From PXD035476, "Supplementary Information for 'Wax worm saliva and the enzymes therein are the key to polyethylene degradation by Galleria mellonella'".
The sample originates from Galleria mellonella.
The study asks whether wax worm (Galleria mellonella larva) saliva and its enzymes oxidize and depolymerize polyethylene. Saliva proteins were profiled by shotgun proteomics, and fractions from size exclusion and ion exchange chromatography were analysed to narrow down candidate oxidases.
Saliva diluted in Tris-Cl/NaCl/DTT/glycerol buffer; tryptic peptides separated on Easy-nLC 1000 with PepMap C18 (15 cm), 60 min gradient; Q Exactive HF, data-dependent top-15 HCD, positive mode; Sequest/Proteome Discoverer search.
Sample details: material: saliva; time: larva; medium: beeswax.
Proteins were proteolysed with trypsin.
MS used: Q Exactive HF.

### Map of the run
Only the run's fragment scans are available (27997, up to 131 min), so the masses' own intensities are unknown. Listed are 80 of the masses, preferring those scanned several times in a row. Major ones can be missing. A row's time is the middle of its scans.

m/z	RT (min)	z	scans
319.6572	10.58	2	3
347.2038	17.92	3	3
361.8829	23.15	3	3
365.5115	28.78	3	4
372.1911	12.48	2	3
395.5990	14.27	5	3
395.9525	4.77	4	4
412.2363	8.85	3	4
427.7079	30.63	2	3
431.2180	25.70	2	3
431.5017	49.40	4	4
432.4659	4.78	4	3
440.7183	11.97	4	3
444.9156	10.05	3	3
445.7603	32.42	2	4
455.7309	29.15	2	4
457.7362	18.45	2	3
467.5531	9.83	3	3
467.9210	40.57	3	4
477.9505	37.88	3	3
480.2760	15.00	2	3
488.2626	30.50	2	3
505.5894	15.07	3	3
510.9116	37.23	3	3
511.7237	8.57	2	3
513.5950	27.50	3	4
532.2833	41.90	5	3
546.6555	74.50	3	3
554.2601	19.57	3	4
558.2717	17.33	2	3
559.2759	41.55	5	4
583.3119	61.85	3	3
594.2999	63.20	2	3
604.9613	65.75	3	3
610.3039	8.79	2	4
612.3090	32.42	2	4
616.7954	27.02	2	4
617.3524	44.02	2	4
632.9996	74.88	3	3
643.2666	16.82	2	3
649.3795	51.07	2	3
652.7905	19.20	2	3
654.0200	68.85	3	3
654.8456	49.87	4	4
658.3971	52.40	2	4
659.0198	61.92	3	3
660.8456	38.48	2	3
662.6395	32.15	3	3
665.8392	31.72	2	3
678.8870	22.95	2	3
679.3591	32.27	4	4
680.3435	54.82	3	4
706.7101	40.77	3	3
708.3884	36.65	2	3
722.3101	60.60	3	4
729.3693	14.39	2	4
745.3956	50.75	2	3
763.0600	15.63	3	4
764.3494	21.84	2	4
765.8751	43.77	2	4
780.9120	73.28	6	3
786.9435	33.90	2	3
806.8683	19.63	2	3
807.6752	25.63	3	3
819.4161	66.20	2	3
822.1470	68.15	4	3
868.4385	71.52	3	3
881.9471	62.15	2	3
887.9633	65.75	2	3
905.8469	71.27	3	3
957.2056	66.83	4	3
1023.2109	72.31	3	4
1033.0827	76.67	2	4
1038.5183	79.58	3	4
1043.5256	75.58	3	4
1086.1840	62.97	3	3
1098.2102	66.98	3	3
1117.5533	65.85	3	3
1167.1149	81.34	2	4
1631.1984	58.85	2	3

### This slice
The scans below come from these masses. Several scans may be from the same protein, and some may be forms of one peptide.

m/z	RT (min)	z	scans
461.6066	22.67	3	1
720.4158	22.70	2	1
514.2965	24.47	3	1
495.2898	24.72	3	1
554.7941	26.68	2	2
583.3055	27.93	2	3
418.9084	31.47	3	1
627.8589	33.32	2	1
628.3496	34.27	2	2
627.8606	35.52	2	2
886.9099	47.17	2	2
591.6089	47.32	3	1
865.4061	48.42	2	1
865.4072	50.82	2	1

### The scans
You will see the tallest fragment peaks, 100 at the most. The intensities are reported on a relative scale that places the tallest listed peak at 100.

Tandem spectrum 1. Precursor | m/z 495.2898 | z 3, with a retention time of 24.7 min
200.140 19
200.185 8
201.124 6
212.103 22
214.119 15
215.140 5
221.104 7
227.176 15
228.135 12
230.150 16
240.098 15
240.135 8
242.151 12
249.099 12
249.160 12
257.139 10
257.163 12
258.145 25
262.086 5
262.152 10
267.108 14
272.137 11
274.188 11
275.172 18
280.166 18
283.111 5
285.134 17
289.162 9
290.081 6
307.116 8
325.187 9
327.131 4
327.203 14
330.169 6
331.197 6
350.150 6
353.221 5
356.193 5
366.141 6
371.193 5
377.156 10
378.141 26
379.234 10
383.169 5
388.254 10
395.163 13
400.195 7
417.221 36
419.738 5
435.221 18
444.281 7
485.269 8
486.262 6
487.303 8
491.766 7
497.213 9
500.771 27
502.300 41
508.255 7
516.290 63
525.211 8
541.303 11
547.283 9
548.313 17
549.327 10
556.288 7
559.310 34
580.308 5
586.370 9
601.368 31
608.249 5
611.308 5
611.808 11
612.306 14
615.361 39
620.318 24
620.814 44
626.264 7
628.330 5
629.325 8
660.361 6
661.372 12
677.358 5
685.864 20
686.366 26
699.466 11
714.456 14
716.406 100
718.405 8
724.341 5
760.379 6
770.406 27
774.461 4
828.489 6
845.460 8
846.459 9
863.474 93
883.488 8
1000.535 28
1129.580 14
Peptide: TKTLDPNLVNIQK [near certain]
Source protein: Arylphorin-like (LOC113516215, A0ABM3N0F0)
Identified fragments: 502.300 (y4); 559.310 (b5); 601.368 (y5); 770.406 (b7); 258.145 (y2-NH3); 275.172 (y2); 230.150 (b2); 714.456 (y6); 257.163 (y2-H2O); 541.303 (b5-H2O); 388.254 (y3); 883.488 (b8); 485.269 (y4-NH3); 444.281 (b4); 331.197 (b3); 828.489 (y7)
Likely interfering peptide: LLQEHFTVVQNR, 3+, precursor 495.27. Ions: 227.176 (b2); 289.162 (y2); 417.221 (y3); 516.290 (y4); 615.361 (y5); 716.406 (y6); 863.474 (y7); 1000.535 (y8); 1129.580 (y9)

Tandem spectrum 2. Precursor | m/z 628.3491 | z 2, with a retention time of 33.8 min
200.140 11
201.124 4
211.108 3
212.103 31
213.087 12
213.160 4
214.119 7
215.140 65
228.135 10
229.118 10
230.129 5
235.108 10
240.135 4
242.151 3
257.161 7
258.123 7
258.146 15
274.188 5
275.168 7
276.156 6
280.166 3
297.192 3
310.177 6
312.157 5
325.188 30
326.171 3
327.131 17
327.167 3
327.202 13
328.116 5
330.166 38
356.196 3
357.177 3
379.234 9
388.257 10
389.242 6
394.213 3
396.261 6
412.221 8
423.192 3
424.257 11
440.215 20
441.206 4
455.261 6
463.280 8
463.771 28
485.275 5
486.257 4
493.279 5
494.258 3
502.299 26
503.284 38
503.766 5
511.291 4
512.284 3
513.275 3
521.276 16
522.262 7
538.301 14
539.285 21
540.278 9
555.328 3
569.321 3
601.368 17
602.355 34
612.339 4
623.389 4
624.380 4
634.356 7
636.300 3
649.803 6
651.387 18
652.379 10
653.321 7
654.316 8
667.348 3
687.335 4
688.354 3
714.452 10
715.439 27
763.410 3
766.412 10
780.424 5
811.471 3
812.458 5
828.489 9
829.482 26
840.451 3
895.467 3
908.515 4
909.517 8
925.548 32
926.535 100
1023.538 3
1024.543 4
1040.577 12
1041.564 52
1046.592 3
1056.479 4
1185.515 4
Peptide: TLDPNLVN(+0.98)IQK [likely]; TLDPNLVNIQ(+0.98)K [long shot]
Same sequence; the site is what is uncertain.
Source protein: Arylphorin-like (LOC113516215, A0ABM3N0F0)
Identified fragments (top candidate): 926.535 (y8); 215.140 (b2); 1041.564 (y9); 503.284 (y4); 330.166 (b3); 602.355 (y5); 212.103 (int(PN)); 325.188 (int(PNL)); 463.771 (y8^2); 715.439 (y6); 829.482 (y7); 539.285 (int(PNLVN(+0.98))); 440.215 (int(LDPN)); 327.131 (int(DPN)); 258.146 (y2-NH3); 327.202 (int(NLV)); 213.087 (int(DP)); 200.140 (int(NL-CO)); 424.257 (int(PNLV)); 388.257 (y3); 228.135 (int(NL)); 229.118 (int(LD)); 909.517 (y8-NH3); 275.168 (y2); 257.161 (y2-H2O); 455.261 (y8-NH3^2); 312.157 (b3-H2O); 485.275 (y4-H2O); 812.458 (y7-NH3); 1024.543 (y9-NH3); 486.257 (y4-NH3); 213.160 (int(LV)); 201.124 (int(LD-CO)); 512.284 (y9-H2O^2); 569.321 (y10-NH3^2); 242.151 (int(IQ)); 326.171 (int(LDP)); 357.177 (int(N(+0.98)IQ))

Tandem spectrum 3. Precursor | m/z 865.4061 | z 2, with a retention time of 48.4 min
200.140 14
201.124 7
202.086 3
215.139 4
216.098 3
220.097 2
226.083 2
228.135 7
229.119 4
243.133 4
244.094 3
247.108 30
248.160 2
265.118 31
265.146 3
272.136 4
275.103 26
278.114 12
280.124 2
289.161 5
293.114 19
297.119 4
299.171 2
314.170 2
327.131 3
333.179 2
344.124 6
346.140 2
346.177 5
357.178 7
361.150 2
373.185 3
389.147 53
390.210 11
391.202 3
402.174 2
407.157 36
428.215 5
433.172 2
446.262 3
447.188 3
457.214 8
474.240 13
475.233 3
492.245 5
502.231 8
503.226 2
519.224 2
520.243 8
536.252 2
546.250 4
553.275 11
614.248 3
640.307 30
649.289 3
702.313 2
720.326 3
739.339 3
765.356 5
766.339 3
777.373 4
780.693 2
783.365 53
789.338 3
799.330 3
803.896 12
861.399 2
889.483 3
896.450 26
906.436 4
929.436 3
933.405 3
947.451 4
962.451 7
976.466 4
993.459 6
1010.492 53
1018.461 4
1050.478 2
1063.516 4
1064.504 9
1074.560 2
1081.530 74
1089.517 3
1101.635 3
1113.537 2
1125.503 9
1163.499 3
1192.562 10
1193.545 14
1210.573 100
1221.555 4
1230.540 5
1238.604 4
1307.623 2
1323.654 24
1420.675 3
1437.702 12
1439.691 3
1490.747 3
Peptide: EYNIEANIE(+14.02)SYTNR [very likely]
Source protein: a variant or close relative of Arylphorin-like (LOC113516215, A0ABM3N0F0)
Identified fragments: 1210.573 (y10); 1081.530 (y9); 783.365 (y6); 389.147 (b3-H2O); 1010.492 (y8); 407.157 (b3); 265.118 (a2); 640.307 (y5); 896.450 (y7); 275.103 (b2-H2O); 1323.654 (y11); 293.114 (b2); 200.140 (int(NI-CO)); 1193.545 (y10-NH3); 1437.702 (y12); 278.114 (int(YN)); 553.275 (y4); 390.210 (y3); 1192.562 (y10-H2O); 1064.504 (y9-NH3); 502.231 (b4-H2O); 520.243 (b4); 228.135 (int(NI)); 357.178 (int(NIE)); 993.459 (y8-NH3); 765.356 (y6-H2O); 289.161 (y2); 428.215 (int(NIEA)); 492.245 (a4); 272.136 (y2-NH3); 243.133 (int(IE)); 947.451 (b8); 1063.516 (y9-H2O); 215.139 (int(IE-CO)); 929.436 (b8-H2O); 1420.675 (y12-NH3); 766.339 (y6-NH3); 216.098 (int(TN)); 373.185 (y3-NH3); 649.289 (b5); 720.326 (b6); 391.202 (int(YNI)); 536.252 (y4-NH3); 299.171 (int(ANI)); 702.313 (b6-H2O); 314.170 (int(IEA))

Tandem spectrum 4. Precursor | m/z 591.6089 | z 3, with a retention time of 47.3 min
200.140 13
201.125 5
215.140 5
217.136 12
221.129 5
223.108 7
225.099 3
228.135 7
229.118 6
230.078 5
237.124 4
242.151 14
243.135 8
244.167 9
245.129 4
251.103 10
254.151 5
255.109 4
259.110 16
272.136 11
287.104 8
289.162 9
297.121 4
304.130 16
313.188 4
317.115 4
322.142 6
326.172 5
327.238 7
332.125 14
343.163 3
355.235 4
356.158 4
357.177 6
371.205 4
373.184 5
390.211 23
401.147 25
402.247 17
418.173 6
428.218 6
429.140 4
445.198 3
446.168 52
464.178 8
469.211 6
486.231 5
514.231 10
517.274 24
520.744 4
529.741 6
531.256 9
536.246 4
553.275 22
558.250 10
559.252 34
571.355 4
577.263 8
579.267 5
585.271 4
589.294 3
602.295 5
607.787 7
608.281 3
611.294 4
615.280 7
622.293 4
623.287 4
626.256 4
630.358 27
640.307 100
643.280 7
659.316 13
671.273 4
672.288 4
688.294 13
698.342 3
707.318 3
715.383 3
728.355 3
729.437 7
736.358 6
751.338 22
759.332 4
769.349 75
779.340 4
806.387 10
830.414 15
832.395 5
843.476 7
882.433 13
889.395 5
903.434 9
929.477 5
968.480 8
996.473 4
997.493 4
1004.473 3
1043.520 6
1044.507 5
Peptide: E(+57.02)YNIEANIESYTNR [toss-up]; (+57.02)-EYNIEANIESYTNR [long shot]
Same sequence; the site is what is uncertain.
Source protein: a variant or close relative of Arylphorin-like (LOC113516215, A0ABM3N0F0), if the peptide is right
Identified fragments (top candidate): 640.307 (y5); 769.349 (y6); 446.168 (b3-H2O); 559.252 (b4-H2O); 390.211 (y3); 751.338 (y6-H2O); 553.275 (y4); 332.125 (b2-H2O); 882.433 (y7); 688.294 (b5-H2O); 200.140 (int(NI-CO)); 272.136 (y2-NH3); 251.103 (int(SY)); 289.162 (y2); 243.135 (int(IE)); 464.178 (b3); 577.263 (b4); 228.135 (int(NI)); 223.108 (int(SY-CO)); 357.177 (int(NIE)); 322.142 (a2); 428.218 (int(NIEA)); 215.140 (int(IE-CO)); 373.184 (y3-NH3); 622.293 (y5-H2O); 759.332 (b6-H2O); 536.246 (y4-NH3); 996.473 (y8); 1004.473 (b8)

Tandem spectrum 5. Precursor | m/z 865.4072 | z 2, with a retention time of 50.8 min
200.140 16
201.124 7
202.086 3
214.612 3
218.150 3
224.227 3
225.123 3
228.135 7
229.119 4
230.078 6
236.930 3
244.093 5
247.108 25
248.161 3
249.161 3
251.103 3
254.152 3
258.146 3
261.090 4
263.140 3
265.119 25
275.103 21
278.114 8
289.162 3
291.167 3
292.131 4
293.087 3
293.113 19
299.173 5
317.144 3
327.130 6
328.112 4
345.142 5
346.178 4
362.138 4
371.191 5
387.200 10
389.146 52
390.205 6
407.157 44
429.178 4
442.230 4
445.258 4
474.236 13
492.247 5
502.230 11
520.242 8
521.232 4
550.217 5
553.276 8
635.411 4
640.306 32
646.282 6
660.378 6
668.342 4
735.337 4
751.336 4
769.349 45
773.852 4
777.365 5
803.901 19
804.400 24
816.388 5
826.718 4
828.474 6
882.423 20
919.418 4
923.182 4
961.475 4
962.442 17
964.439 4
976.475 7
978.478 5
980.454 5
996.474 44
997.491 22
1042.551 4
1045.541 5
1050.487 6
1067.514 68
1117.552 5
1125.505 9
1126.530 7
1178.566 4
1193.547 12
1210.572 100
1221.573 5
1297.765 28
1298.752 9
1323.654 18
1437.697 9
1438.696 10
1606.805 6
Same precursor as scan 3, but 2 min later. A modification may sit on another residue here, which would move the fragments between the two sites. Shared peaks include that scan's b3, b4, y2, y4, y5, y10, y11 and y12.
Peptide: EYNIE(+14.02)ANIESYTNR [very likely]
Source protein: a variant or close relative of Arylphorin-like (LOC113516215, A0ABM3N0F0)
Identified fragments: 1210.572 (y10); 1067.514 (y9); 389.146 (b3-H2O); 769.349 (y6); 407.157 (b3); 996.474 (y8); 640.306 (y5); 265.119 (a2); 275.103 (b2-H2O); 882.423 (y7); 293.113 (b2); 1323.654 (y11); 200.140 (int(NI-CO)); 1193.547 (y10-NH3); 502.230 (b4-H2O); 1438.696 (y12 iso1); 1437.697 (y12); 278.114 (int(YN)); 553.276 (y4); 520.242 (b4); 228.135 (int(NI)); 1050.487 (y9-NH3); 492.247 (a4); 371.191 (int(NIE(+14.02))); 299.173 (int(ANI)); 751.336 (y6-H2O); 442.230 (int(NIE(+14.02)A)); 289.162 (y2); 251.103 (int(SY))

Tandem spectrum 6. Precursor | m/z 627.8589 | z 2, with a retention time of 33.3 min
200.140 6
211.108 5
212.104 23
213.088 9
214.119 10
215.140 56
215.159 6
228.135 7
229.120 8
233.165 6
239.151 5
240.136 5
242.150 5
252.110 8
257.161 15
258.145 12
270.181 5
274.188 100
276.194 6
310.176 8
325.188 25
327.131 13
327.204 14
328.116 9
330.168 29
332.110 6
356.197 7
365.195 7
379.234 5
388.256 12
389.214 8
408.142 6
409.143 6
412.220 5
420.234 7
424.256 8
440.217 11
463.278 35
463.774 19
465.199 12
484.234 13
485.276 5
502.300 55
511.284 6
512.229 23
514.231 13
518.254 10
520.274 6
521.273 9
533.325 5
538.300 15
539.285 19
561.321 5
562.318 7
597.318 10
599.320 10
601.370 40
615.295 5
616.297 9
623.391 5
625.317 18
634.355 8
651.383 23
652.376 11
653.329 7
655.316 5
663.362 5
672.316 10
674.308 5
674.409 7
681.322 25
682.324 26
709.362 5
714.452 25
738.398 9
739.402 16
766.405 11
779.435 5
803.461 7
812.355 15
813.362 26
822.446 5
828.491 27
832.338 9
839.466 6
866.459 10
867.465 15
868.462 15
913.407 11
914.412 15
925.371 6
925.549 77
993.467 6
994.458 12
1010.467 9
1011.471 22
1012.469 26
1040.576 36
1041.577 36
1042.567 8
Compared with scan 1, the neutral mass is about 229.14 Da lighter. The peaks in common include that scan's y3, y4, y5, y6 and y7. Moved by the same mass: scan 1's b4 to 215.140 (b2 here), b5 to 330.168 (b3 here).
Peptide: TLDPNLVNIQK [near certain]
Source protein: Arylphorin-like (LOC113516215, A0ABM3N0F0)
Identified fragments: 925.549 (y8); 215.140 (b2); 502.300 (y4); 601.370 (y5); 1041.577 (y9 iso1); 1040.576 (y9); 463.278 (y8^2); 330.168 (b3); 828.491 (y7); 325.188 (int(PNL)); 714.452 (y6); 651.383 (int(PNLVNI)); 868.462 (b8 iso1); 867.465 (b8); 257.161 (y2-H2O); 538.300 (int(PNLVN)); 327.204 (int(NLV)); 327.131 (int(DPN)); 388.256 (y3); 258.145 (y2-NH3); 440.217 (int(LDPN)); 424.256 (int(PNLV)); 356.197 (int(NIQ)); 839.466 (a8); 485.276 (y4-NH3)

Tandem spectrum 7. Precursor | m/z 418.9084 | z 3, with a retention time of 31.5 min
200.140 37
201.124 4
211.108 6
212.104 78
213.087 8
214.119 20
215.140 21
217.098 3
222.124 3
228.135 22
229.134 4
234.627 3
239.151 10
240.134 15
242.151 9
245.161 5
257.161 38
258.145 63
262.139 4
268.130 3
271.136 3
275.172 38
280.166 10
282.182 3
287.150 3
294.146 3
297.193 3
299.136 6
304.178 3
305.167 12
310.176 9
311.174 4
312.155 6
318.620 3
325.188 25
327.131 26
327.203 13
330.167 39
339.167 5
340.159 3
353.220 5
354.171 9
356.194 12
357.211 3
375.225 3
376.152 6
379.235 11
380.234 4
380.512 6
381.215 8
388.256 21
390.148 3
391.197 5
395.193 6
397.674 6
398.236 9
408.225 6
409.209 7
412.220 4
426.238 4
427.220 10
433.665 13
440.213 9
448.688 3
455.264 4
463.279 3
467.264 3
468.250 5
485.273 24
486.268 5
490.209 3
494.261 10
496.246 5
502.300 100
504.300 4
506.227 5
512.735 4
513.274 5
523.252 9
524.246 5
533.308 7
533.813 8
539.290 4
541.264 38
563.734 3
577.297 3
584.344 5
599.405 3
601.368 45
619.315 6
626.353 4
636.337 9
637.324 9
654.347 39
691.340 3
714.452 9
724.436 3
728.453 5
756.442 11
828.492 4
Same neutral mass as scan 6, at another charge, but 2 min earlier. The peaks in common include scan 6's b2, b3, y3, y4, y5, y6, y7 and y8^2.
Peptide: TLDPNLVNIQK [near certain]
Source protein: Arylphorin-like (LOC113516215, A0ABM3N0F0)
Identified fragments: 502.300 (y4); 212.104 (int(PN)); 258.145 (y2-NH3); 601.368 (y5); 330.167 (b3); 654.347 (b6); 275.172 (y2); 257.161 (y2-H2O); 541.264 (b5); 200.140 (int(NL-CO)); 327.131 (int(DPN)); 325.188 (int(PNL)); 485.273 (y4-NH3); 228.135 (int(NL)); 388.256 (y3); 215.140 (b2); 214.119 (int(VN)); 327.203 (int(NLV)); 356.194 (int(NIQ)); 427.220 (b4); 440.213 (int(LDPN)); 242.151 (int(IQ)); 637.324 (b6-NH3); 523.252 (b5-H2O); 714.452 (y6); 636.337 (b6-H2O); 213.087 (int(DP)); 409.209 (b4-H2O); 312.155 (b3-H2O); 584.344 (y5-NH3); 828.492 (y7); 455.264 (int(VNIQ)); 626.353 (a6); 463.279 (y8^2)

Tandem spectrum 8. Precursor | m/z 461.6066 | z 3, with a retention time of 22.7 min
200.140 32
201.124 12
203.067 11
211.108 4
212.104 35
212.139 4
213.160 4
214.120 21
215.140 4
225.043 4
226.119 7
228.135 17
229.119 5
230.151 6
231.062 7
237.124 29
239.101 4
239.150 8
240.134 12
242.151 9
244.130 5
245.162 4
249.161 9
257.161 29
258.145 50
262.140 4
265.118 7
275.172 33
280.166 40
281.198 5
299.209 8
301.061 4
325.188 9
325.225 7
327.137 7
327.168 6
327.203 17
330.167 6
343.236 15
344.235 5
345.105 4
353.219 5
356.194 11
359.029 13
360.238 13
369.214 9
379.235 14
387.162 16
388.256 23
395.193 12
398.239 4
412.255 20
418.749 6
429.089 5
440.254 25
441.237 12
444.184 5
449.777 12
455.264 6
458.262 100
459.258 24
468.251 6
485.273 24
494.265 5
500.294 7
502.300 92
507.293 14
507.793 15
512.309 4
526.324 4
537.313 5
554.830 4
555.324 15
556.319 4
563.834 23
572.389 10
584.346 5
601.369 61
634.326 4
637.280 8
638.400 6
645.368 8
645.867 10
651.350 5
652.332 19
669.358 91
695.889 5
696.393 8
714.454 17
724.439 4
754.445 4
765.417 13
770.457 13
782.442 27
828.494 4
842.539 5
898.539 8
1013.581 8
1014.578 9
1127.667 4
Against scan 1, this peptide measures about 101.05 Da lighter. Recurring here: scan 1's y2, y3, y4, y5, y6 and y7. Moved by the same mass: that scan's b3 to 230.151 (b2 here), b4 to 343.236 (b3 here), b5 to 458.262 (b4 here), b7 to 669.358 (b6 here), b8 to 782.442 (b7 here).
Peptide: KTLDPNLVNIQK [near certain]
Source protein: Arylphorin-like (LOC113516215, A0ABM3N0F0)
Identified fragments: 458.262 (b4); 502.300 (y4); 669.358 (b6); 601.369 (y5); 258.145 (y2-NH3); 212.104 (int(PN)); 275.172 (y2); 200.140 (int(NL-CO)); 257.161 (y2-H2O); 782.442 (b7); 440.254 (b4-H2O); 485.273 (y4-NH3); 388.256 (y3); 214.120 (int(VN)); 652.332 (b6-NH3); 228.135 (int(NL)); 714.454 (y6); 327.203 (int(NLV)); 343.236 (b3); 765.417 (b7-NH3); 201.124 (int(LD-CO)); 441.237 (b4-NH3); 356.194 (int(NIQ)); 325.188 (int(PNL)); 242.151 (int(IQ)); 325.225 (b3-H2O); 330.167 (int(TLD)); 230.151 (b2); 455.264 (int(VNIQ)); 651.350 (b6-H2O); 229.119 (int(LD)); 584.346 (y5-NH3); 754.445 (a7); 213.160 (int(LV)); 215.140 (int(TL)); 828.494 (y7); 212.139 (b2-H2O)

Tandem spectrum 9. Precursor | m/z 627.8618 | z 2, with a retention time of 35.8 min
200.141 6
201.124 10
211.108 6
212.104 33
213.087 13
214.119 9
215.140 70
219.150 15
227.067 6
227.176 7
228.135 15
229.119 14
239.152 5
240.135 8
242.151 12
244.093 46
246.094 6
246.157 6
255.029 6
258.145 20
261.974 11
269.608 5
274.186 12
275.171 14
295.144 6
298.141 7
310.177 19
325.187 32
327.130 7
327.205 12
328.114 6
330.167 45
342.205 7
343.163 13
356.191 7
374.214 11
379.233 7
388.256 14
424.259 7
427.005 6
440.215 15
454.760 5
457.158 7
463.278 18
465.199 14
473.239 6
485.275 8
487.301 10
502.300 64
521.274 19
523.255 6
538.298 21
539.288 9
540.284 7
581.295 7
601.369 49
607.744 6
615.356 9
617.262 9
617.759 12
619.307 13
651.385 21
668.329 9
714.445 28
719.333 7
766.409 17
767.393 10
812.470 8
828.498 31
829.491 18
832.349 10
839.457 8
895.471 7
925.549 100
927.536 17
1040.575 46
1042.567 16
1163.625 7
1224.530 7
Same neutral mass as scan 7, in a different charge state, but 4 min later. Shared peaks include that scan's b2, b3, y2, y3, y4, y5, y7 and y8^2.
Peptide: TLDPNLVNIQK [very likely]
Source protein: Arylphorin-like (LOC113516215, A0ABM3N0F0)
Identified fragments: 925.549 (y8); 215.140 (b2); 502.300 (y4); 601.369 (y5); 1040.575 (y9); 330.167 (b3); 212.104 (int(PN)); 325.187 (int(PNL)); 828.498 (y7); 538.298 (int(PNLVN)); 651.385 (int(PNLVNI)); 258.145 (y2-NH3); 463.278 (y8^2); 228.135 (int(NL)); 440.215 (int(LDPN)); 229.119 (int(LD)); 275.171 (y2); 388.256 (y3); 213.087 (int(DP)); 327.205 (int(NLV)); 242.151 (int(IQ)); 201.124 (int(LD-CO)); 214.119 (int(VN)); 485.275 (y4-NH3); 424.259 (int(PNLV)); 327.130 (int(DPN)); 356.191 (int(NIQ)); 523.255 (b5-H2O); 200.141 (int(NL-CO)); 454.760 (y8-NH3^2)

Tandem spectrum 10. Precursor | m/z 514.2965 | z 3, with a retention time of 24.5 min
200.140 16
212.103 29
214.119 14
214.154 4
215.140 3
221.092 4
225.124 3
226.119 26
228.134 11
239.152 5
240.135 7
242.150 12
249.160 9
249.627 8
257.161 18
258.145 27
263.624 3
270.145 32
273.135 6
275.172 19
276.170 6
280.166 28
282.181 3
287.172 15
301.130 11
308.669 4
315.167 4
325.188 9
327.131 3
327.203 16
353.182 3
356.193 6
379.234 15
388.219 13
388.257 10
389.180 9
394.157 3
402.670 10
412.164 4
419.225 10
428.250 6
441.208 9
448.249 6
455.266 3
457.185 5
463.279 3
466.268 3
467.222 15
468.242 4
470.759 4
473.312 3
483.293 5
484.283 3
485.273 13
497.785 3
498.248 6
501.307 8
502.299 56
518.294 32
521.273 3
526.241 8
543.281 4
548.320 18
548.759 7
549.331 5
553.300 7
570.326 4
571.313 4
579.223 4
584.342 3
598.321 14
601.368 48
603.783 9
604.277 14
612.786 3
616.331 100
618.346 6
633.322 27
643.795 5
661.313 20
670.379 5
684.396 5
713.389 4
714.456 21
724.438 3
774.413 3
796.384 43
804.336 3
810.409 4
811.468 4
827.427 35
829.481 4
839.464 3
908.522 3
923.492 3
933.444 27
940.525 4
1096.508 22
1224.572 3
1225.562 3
Against scan 1, the neutral mass is about 57.02 Da heavier. Recurring here: scan 1's y2, y3, y4, y5 and y6. Shifted by that mass: that scan's b2 to 287.172, b3 to 388.219, b4 to 501.307, b5 to 616.331, b7 to 827.427.
Peptide: TK(+57.02)TLDPNLVNIQK [likely]; (+57.02)-TKTLDPNLVNIQK [long shot]
Same sequence; the site is what is uncertain.
Source protein: Arylphorin-like (LOC113516215, A0ABM3N0F0), if the peptide is right
Identified fragments (top candidate): 616.331 (b5); 502.299 (y4); 601.368 (y5); 827.427 (b7); 270.145 (b2-NH3); 212.103 (int(PN)); 258.145 (y2-NH3); 714.456 (y6); 275.172 (y2); 257.161 (y2-H2O); 200.140 (int(NL-CO)); 327.203 (int(NLV)); 287.172 (b2); 214.119 (int(VN)); 598.321 (b5-H2O); 388.219 (b3); 485.273 (y4-NH3); 242.150 (b4-H2O^2); 228.134 (int(NL)); 388.257 (y3); 325.188 (int(PNL)); 501.307 (b4); 356.193 (int(NIQ)); 483.293 (b4-H2O); 713.389 (b6); 308.669 (b5^2); 811.468 (y7-NH3); 810.409 (b7-NH3); 470.759 (b8^2); 484.283 (b4-NH3); 455.266 (int(VNIQ)); 473.312 (a4); 327.131 (int(DPN)); 584.342 (y5-NH3); 908.522 (y8-NH3); 463.279 (y8^2); 923.492 (b8-NH3); 215.140 (int(TL))

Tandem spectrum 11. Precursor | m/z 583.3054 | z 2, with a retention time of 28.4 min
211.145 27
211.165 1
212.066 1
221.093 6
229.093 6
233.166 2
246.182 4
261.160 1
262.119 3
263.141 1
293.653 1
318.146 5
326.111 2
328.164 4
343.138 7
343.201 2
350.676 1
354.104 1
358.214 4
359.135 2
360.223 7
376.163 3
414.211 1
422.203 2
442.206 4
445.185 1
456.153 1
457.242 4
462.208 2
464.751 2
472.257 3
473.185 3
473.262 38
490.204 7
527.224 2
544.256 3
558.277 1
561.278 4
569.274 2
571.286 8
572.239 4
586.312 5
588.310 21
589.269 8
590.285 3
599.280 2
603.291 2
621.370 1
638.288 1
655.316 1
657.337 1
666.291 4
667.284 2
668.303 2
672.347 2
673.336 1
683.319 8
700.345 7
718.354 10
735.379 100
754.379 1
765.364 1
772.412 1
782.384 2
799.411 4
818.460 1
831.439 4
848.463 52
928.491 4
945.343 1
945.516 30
Peptide: GYPLFNNNVK [near certain]
Source protein: Arylphorin-like (LOC113516215, A0ABM3N0F0)
Identified fragments: 735.379 (y6); 848.463 (y7); 473.262 (y8^2); 945.516 (y8); 211.145 (int(PL)); 588.310 (y5); 718.354 (y6-NH3); 571.286 (y5-NH3); 700.345 (int(PLFNNN)); 343.138 (int(NNN)); 360.223 (y3); 490.204 (int(FNNN)); 229.093 (int(NN)); 221.093 (b2); 318.146 (b3); 928.491 (y8-NH3); 457.242 (y4-NH3); 442.206 (int(NNNV)); 831.439 (y7-NH3); 328.164 (int(NNV)); 358.214 (int(PLF)); 246.182 (y2); 472.257 (int(PLFN)); 376.163 (int(FNN)); 262.119 (int(FN)); 464.751 (y8-NH3^2); 343.201 (y3-NH3); 233.166 (int(LF-CO)); 261.160 (int(LF))

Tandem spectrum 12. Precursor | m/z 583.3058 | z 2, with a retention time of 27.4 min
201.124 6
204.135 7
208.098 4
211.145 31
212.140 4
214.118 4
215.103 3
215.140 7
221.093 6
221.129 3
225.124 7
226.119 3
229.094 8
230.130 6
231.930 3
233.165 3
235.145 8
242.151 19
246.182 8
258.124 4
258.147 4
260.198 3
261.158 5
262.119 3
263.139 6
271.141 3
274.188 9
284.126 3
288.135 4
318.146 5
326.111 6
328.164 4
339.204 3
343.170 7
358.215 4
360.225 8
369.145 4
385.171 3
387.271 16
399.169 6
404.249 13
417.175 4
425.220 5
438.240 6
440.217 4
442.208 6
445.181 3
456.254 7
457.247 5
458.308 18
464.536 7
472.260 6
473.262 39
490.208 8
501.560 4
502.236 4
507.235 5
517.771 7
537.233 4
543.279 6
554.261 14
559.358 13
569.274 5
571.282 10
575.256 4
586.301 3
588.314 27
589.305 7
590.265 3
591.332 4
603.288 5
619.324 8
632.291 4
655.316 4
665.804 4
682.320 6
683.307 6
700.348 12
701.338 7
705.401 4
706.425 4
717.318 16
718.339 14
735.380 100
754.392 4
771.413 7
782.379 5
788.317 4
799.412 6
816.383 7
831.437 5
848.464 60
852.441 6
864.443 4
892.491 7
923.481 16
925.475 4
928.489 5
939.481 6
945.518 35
Same precursor as scan 11. The peaks in common include that scan's b3, y2, y3, y5, y6, y7, y8 and y8^2.
Peptide: GYPLFNNNVK [near certain]
Source protein: Arylphorin-like (LOC113516215, A0ABM3N0F0)
Identified fragments: 735.380 (y6); 848.464 (y7); 473.262 (y8^2); 945.518 (y8); 588.314 (y5); 700.348 (int(PLFNNN)); 571.282 (y5-NH3); 360.225 (y3); 490.208 (int(FNNN)); 246.182 (y2); 456.254 (y4-H2O); 472.260 (int(PLFN)); 221.093 (b2); 442.208 (int(NNNV)); 318.146 (b3); 831.437 (y7-NH3); 928.489 (y8-NH3); 358.215 (int(PLF)); 328.164 (int(NNV)); 586.301 (int(PLFNN))

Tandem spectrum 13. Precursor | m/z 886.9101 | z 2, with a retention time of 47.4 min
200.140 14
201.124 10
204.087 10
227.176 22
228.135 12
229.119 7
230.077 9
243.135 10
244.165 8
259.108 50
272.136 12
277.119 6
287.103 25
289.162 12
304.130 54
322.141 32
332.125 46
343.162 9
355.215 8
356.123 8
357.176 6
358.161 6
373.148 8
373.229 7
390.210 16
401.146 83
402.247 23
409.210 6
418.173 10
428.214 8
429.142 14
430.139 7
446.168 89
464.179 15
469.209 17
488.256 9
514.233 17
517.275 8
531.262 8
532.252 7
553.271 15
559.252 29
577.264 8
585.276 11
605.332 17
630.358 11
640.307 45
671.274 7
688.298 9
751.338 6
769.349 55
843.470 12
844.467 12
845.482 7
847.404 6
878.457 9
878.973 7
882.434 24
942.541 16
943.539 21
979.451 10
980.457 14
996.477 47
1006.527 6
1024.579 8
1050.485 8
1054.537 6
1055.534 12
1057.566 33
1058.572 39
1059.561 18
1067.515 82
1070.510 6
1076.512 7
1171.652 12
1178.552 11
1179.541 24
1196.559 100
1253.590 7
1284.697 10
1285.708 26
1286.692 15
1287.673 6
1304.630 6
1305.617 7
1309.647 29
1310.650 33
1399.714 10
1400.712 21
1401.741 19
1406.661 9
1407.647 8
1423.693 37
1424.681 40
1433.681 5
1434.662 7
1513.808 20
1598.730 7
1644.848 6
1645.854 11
Compared with scan 5, the neutral mass is about 43.01 Da heavier. Recurring here: that scan's y2, y4, y5, y6, y7, y8 and y9.
Peptide: E(+57.02)YNIEANIESYTNR [toss-up]; (+57.02)-EYNIEANIESYTNR [long shot]
Same sequence; the site is what is uncertain.
Source protein: a variant or close relative of Arylphorin-like (LOC113516215, A0ABM3N0F0), if the peptide is right
Identified fragments (top candidate): 1196.559 (y10); 446.168 (b3-H2O); 1067.515 (y9); 769.349 (y6); 996.477 (y8); 332.125 (b2-H2O); 640.307 (y5); 1423.693 (y12); 1310.650 (y11 iso1); 322.141 (a2); 1309.647 (y11); 559.252 (b4-H2O); 1179.541 (y10-NH3); 882.434 (y7); 390.210 (y3); 553.271 (y4); 464.179 (b3); 200.140 (int(NI-CO)); 289.162 (y2); 228.135 (int(NI)); 272.136 (y2-NH3); 1178.552 (y10-H2O); 243.135 (int(IE)); 979.451 (y8-NH3); 1406.661 (y12-NH3); 688.298 (b5-H2O); 1050.485 (y9-NH3); 577.264 (b4); 428.214 (int(NIEA)); 357.176 (int(NIE)); 751.338 (y6-H2O)

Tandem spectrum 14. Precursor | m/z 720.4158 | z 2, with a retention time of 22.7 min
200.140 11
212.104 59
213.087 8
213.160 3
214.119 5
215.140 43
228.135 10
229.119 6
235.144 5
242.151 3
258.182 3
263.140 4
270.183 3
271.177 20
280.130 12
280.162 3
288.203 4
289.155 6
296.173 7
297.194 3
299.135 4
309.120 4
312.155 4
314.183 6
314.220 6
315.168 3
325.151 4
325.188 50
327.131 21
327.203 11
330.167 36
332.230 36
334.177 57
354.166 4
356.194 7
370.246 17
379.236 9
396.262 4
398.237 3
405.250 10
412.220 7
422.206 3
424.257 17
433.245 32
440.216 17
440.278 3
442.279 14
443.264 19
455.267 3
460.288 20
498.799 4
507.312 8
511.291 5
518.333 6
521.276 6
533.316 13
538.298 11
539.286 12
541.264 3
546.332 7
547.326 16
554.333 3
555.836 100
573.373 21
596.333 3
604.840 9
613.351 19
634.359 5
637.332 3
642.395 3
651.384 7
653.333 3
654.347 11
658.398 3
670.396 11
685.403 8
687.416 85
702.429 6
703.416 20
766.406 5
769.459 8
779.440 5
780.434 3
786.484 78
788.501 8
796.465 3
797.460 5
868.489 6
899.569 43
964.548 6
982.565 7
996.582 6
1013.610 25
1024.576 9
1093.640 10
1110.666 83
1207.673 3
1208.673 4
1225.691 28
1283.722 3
Compared with scan 9, the neutral mass is about 185.11 Da heavier. Shared peaks include scan 9's b2 and b3. Shifted by that mass: scan 9's y2 to 460.288 (y3 here), y3 to 573.373 (y4 here), y4 to 687.416 (y5 here), y5 to 786.484 (y6 here), y7 to 1013.610 (y8 here).
Peptide: TLDPNLVNIQK(+57.02)K [likely]; TLDPNLVNIQKK(+57.02) [long shot]
Same sequence; the site is what is uncertain.
Source protein: Arylphorin-like (LOC113516215, A0ABM3N0F0), if the peptide is right
Identified fragments (top candidate): 555.836 (y9^2); 687.416 (y5); 1110.666 (y9); 786.484 (y6); 212.104 (int(PN)); 325.188 (int(PNL)); 215.140 (b2); 899.569 (y7); 332.230 (y2); 330.167 (b3); 1225.691 (y10); 1013.610 (y8); 327.131 (int(DPN)); 573.373 (y4); 460.288 (y3); 613.351 (y10^2); 443.264 (y3-NH3); 440.216 (int(LDPN)); 424.257 (int(PNLV)); 547.326 (y9-NH3^2); 442.279 (y3-H2O); 327.203 (int(NLV)); 670.396 (y5-NH3); 654.347 (b6); 538.298 (int(PNLVN)); 200.140 (int(NL-CO)); 1093.640 (y9-NH3); 228.135 (int(NL)); 604.840 (y10-NH3^2); 507.312 (y8^2); 213.087 (int(DP)); 769.459 (y6-NH3); 651.384 (int(PNLVNI)); 356.194 (int(NIQ)); 314.220 (y2-H2O); 229.119 (int(LD)); 996.582 (y8-NH3); 314.183 (int(QK(+57.02))); 214.119 (int(VN)); 312.155 (b3-H2O); 1208.673 (y10-NH3); 498.799 (y8-NH3^2); 213.160 (int(LV)); 1207.673 (y10-H2O); 541.264 (b5); 242.151 (int(IQ))

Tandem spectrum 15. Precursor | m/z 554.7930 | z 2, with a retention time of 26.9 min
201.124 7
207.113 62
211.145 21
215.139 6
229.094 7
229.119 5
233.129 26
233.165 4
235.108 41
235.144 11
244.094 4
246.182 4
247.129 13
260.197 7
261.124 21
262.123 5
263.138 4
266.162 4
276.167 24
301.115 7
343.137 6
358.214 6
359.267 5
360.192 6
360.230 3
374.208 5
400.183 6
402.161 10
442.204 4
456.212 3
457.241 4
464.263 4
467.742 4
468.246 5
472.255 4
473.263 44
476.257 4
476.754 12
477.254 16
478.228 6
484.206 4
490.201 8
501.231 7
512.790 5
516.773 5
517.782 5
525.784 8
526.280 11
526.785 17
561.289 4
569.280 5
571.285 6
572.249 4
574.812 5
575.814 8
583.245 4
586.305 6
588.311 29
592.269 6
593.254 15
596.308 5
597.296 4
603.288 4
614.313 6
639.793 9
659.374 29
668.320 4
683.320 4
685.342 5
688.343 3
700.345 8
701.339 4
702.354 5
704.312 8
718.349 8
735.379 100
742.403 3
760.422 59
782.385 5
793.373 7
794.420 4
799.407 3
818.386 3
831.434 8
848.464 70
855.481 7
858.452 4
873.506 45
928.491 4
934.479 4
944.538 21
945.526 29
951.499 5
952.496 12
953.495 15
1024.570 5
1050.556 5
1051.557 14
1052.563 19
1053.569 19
Compared with scan 11, the neutral mass is about 57.02 Da lighter. The peaks in common include that scan's y2, y5, y6, y7, y8 and y8^2. Shifted by that mass: that scan's b3 to 261.124 (b2 here).
Peptide: YPLFNNNVK [near certain]
Source protein: Arylphorin-like (LOC113516215, A0ABM3N0F0)
Identified fragments: 735.379 (y6); 848.464 (y7); 473.263 (y8^2); 588.311 (y5); 945.526 (y8); 233.129 (a2); 261.124 (b2); 700.345 (int(PLFNNN)); 718.349 (y6-NH3); 831.434 (y7-NH3); 343.137 (int(NNN)); 571.285 (y5-NH3); 358.214 (int(PLF)); 374.208 (b3); 246.182 (y2); 472.255 (int(PLFN)); 928.491 (y8-NH3); 442.204 (int(NNNV)); 457.241 (y4-NH3)

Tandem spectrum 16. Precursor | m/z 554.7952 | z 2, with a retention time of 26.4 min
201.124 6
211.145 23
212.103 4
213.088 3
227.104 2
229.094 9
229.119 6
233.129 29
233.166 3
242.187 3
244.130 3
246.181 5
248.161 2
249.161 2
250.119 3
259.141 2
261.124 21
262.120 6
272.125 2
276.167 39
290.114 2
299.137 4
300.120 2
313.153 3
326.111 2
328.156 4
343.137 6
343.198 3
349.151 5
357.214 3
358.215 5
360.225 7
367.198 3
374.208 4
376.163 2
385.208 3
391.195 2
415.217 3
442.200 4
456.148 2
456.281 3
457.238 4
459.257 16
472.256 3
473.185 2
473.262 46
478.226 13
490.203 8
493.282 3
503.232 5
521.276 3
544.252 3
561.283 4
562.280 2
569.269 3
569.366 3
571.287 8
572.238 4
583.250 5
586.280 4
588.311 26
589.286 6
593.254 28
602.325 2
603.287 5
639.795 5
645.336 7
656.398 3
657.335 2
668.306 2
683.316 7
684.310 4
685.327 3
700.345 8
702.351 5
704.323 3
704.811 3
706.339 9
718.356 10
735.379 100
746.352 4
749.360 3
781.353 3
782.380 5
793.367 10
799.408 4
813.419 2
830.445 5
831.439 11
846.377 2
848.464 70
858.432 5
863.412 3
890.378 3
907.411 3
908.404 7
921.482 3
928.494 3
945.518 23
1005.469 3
Same precursor as scan 15. The peaks in common include scan 15's b2, b3, y2, y5, y6, y7, y8 and y8^2.
Peptide: YPLFNNNVK [near certain]
Source protein: Arylphorin-like (LOC113516215, A0ABM3N0F0)
Identified fragments: 735.379 (y6); 848.464 (y7); 473.262 (y8^2); 233.129 (a2); 588.311 (y5); 945.518 (y8); 211.145 (int(PL)); 261.124 (b2); 831.439 (y7-NH3); 718.356 (y6-NH3); 229.094 (int(NN)); 571.287 (y5-NH3); 490.203 (int(FNNN)); 700.345 (int(PLFNNN)); 360.225 (y3); 343.137 (int(NNN)); 262.120 (int(FN)); 246.181 (y2); 358.215 (int(PLF)); 457.238 (y4-NH3); 374.208 (b3); 928.494 (y8-NH3); 343.198 (y3-NH3); 749.360 (b6); 472.256 (int(PLFN)); 493.282 (a4); 521.276 (b4); 863.412 (b7); 376.163 (int(FNN)); 846.377 (b7-NH3)

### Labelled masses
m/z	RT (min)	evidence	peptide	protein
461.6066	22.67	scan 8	KTLDPNLVNIQK	Arylphorin-like (A0ABM3N0F0)
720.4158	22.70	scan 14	TLDPNLVNIQK(+57.02)K (uncertain)	Arylphorin-like (A0ABM3N0F0), if the peptide is right
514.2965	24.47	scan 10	TK(+57.02)TLDPNLVNIQK (uncertain)	Arylphorin-like (A0ABM3N0F0), if the peptide is right
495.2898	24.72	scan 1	TKTLDPNLVNIQK	Arylphorin-like (A0ABM3N0F0)
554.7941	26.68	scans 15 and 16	YPLFNNNVK	Arylphorin-like (A0ABM3N0F0)
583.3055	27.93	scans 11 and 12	GYPLFNNNVK	Arylphorin-like (A0ABM3N0F0)
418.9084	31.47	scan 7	TLDPNLVNIQK	Arylphorin-like (A0ABM3N0F0)
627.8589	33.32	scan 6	TLDPNLVNIQK	Arylphorin-like (A0ABM3N0F0)
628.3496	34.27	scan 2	TLDPNLVN(+0.98)IQK (site uncertain)	Arylphorin-like (A0ABM3N0F0)
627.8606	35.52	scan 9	TLDPNLVNIQK	Arylphorin-like (A0ABM3N0F0)
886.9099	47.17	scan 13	E(+57.02)YNIEANIESYTNR (uncertain)	a variant or close relative of Arylphorin-like (A0ABM3N0F0), if the peptide is right
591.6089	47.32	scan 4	E(+57.02)YNIEANIESYTNR (only a guess)	a variant or close relative of Arylphorin-like (A0ABM3N0F0), if the peptide is right
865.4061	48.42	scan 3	EYNIEANIE(+14.02)SYTNR	a variant or close relative of Arylphorin-like (A0ABM3N0F0)
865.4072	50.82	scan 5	EYNIE(+14.02)ANIESYTNR	a variant or close relative of Arylphorin-like (A0ABM3N0F0)

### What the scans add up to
- Scans 1, 2, 3, 5, 6, 7, 8, 9, 11, 12, 15 and 16: 6 peptides of Arylphorin-like (LOC113516215, A0ABM3N0F0) or of its close relatives. Scans 4, 10, 13 and 14 may belong here too.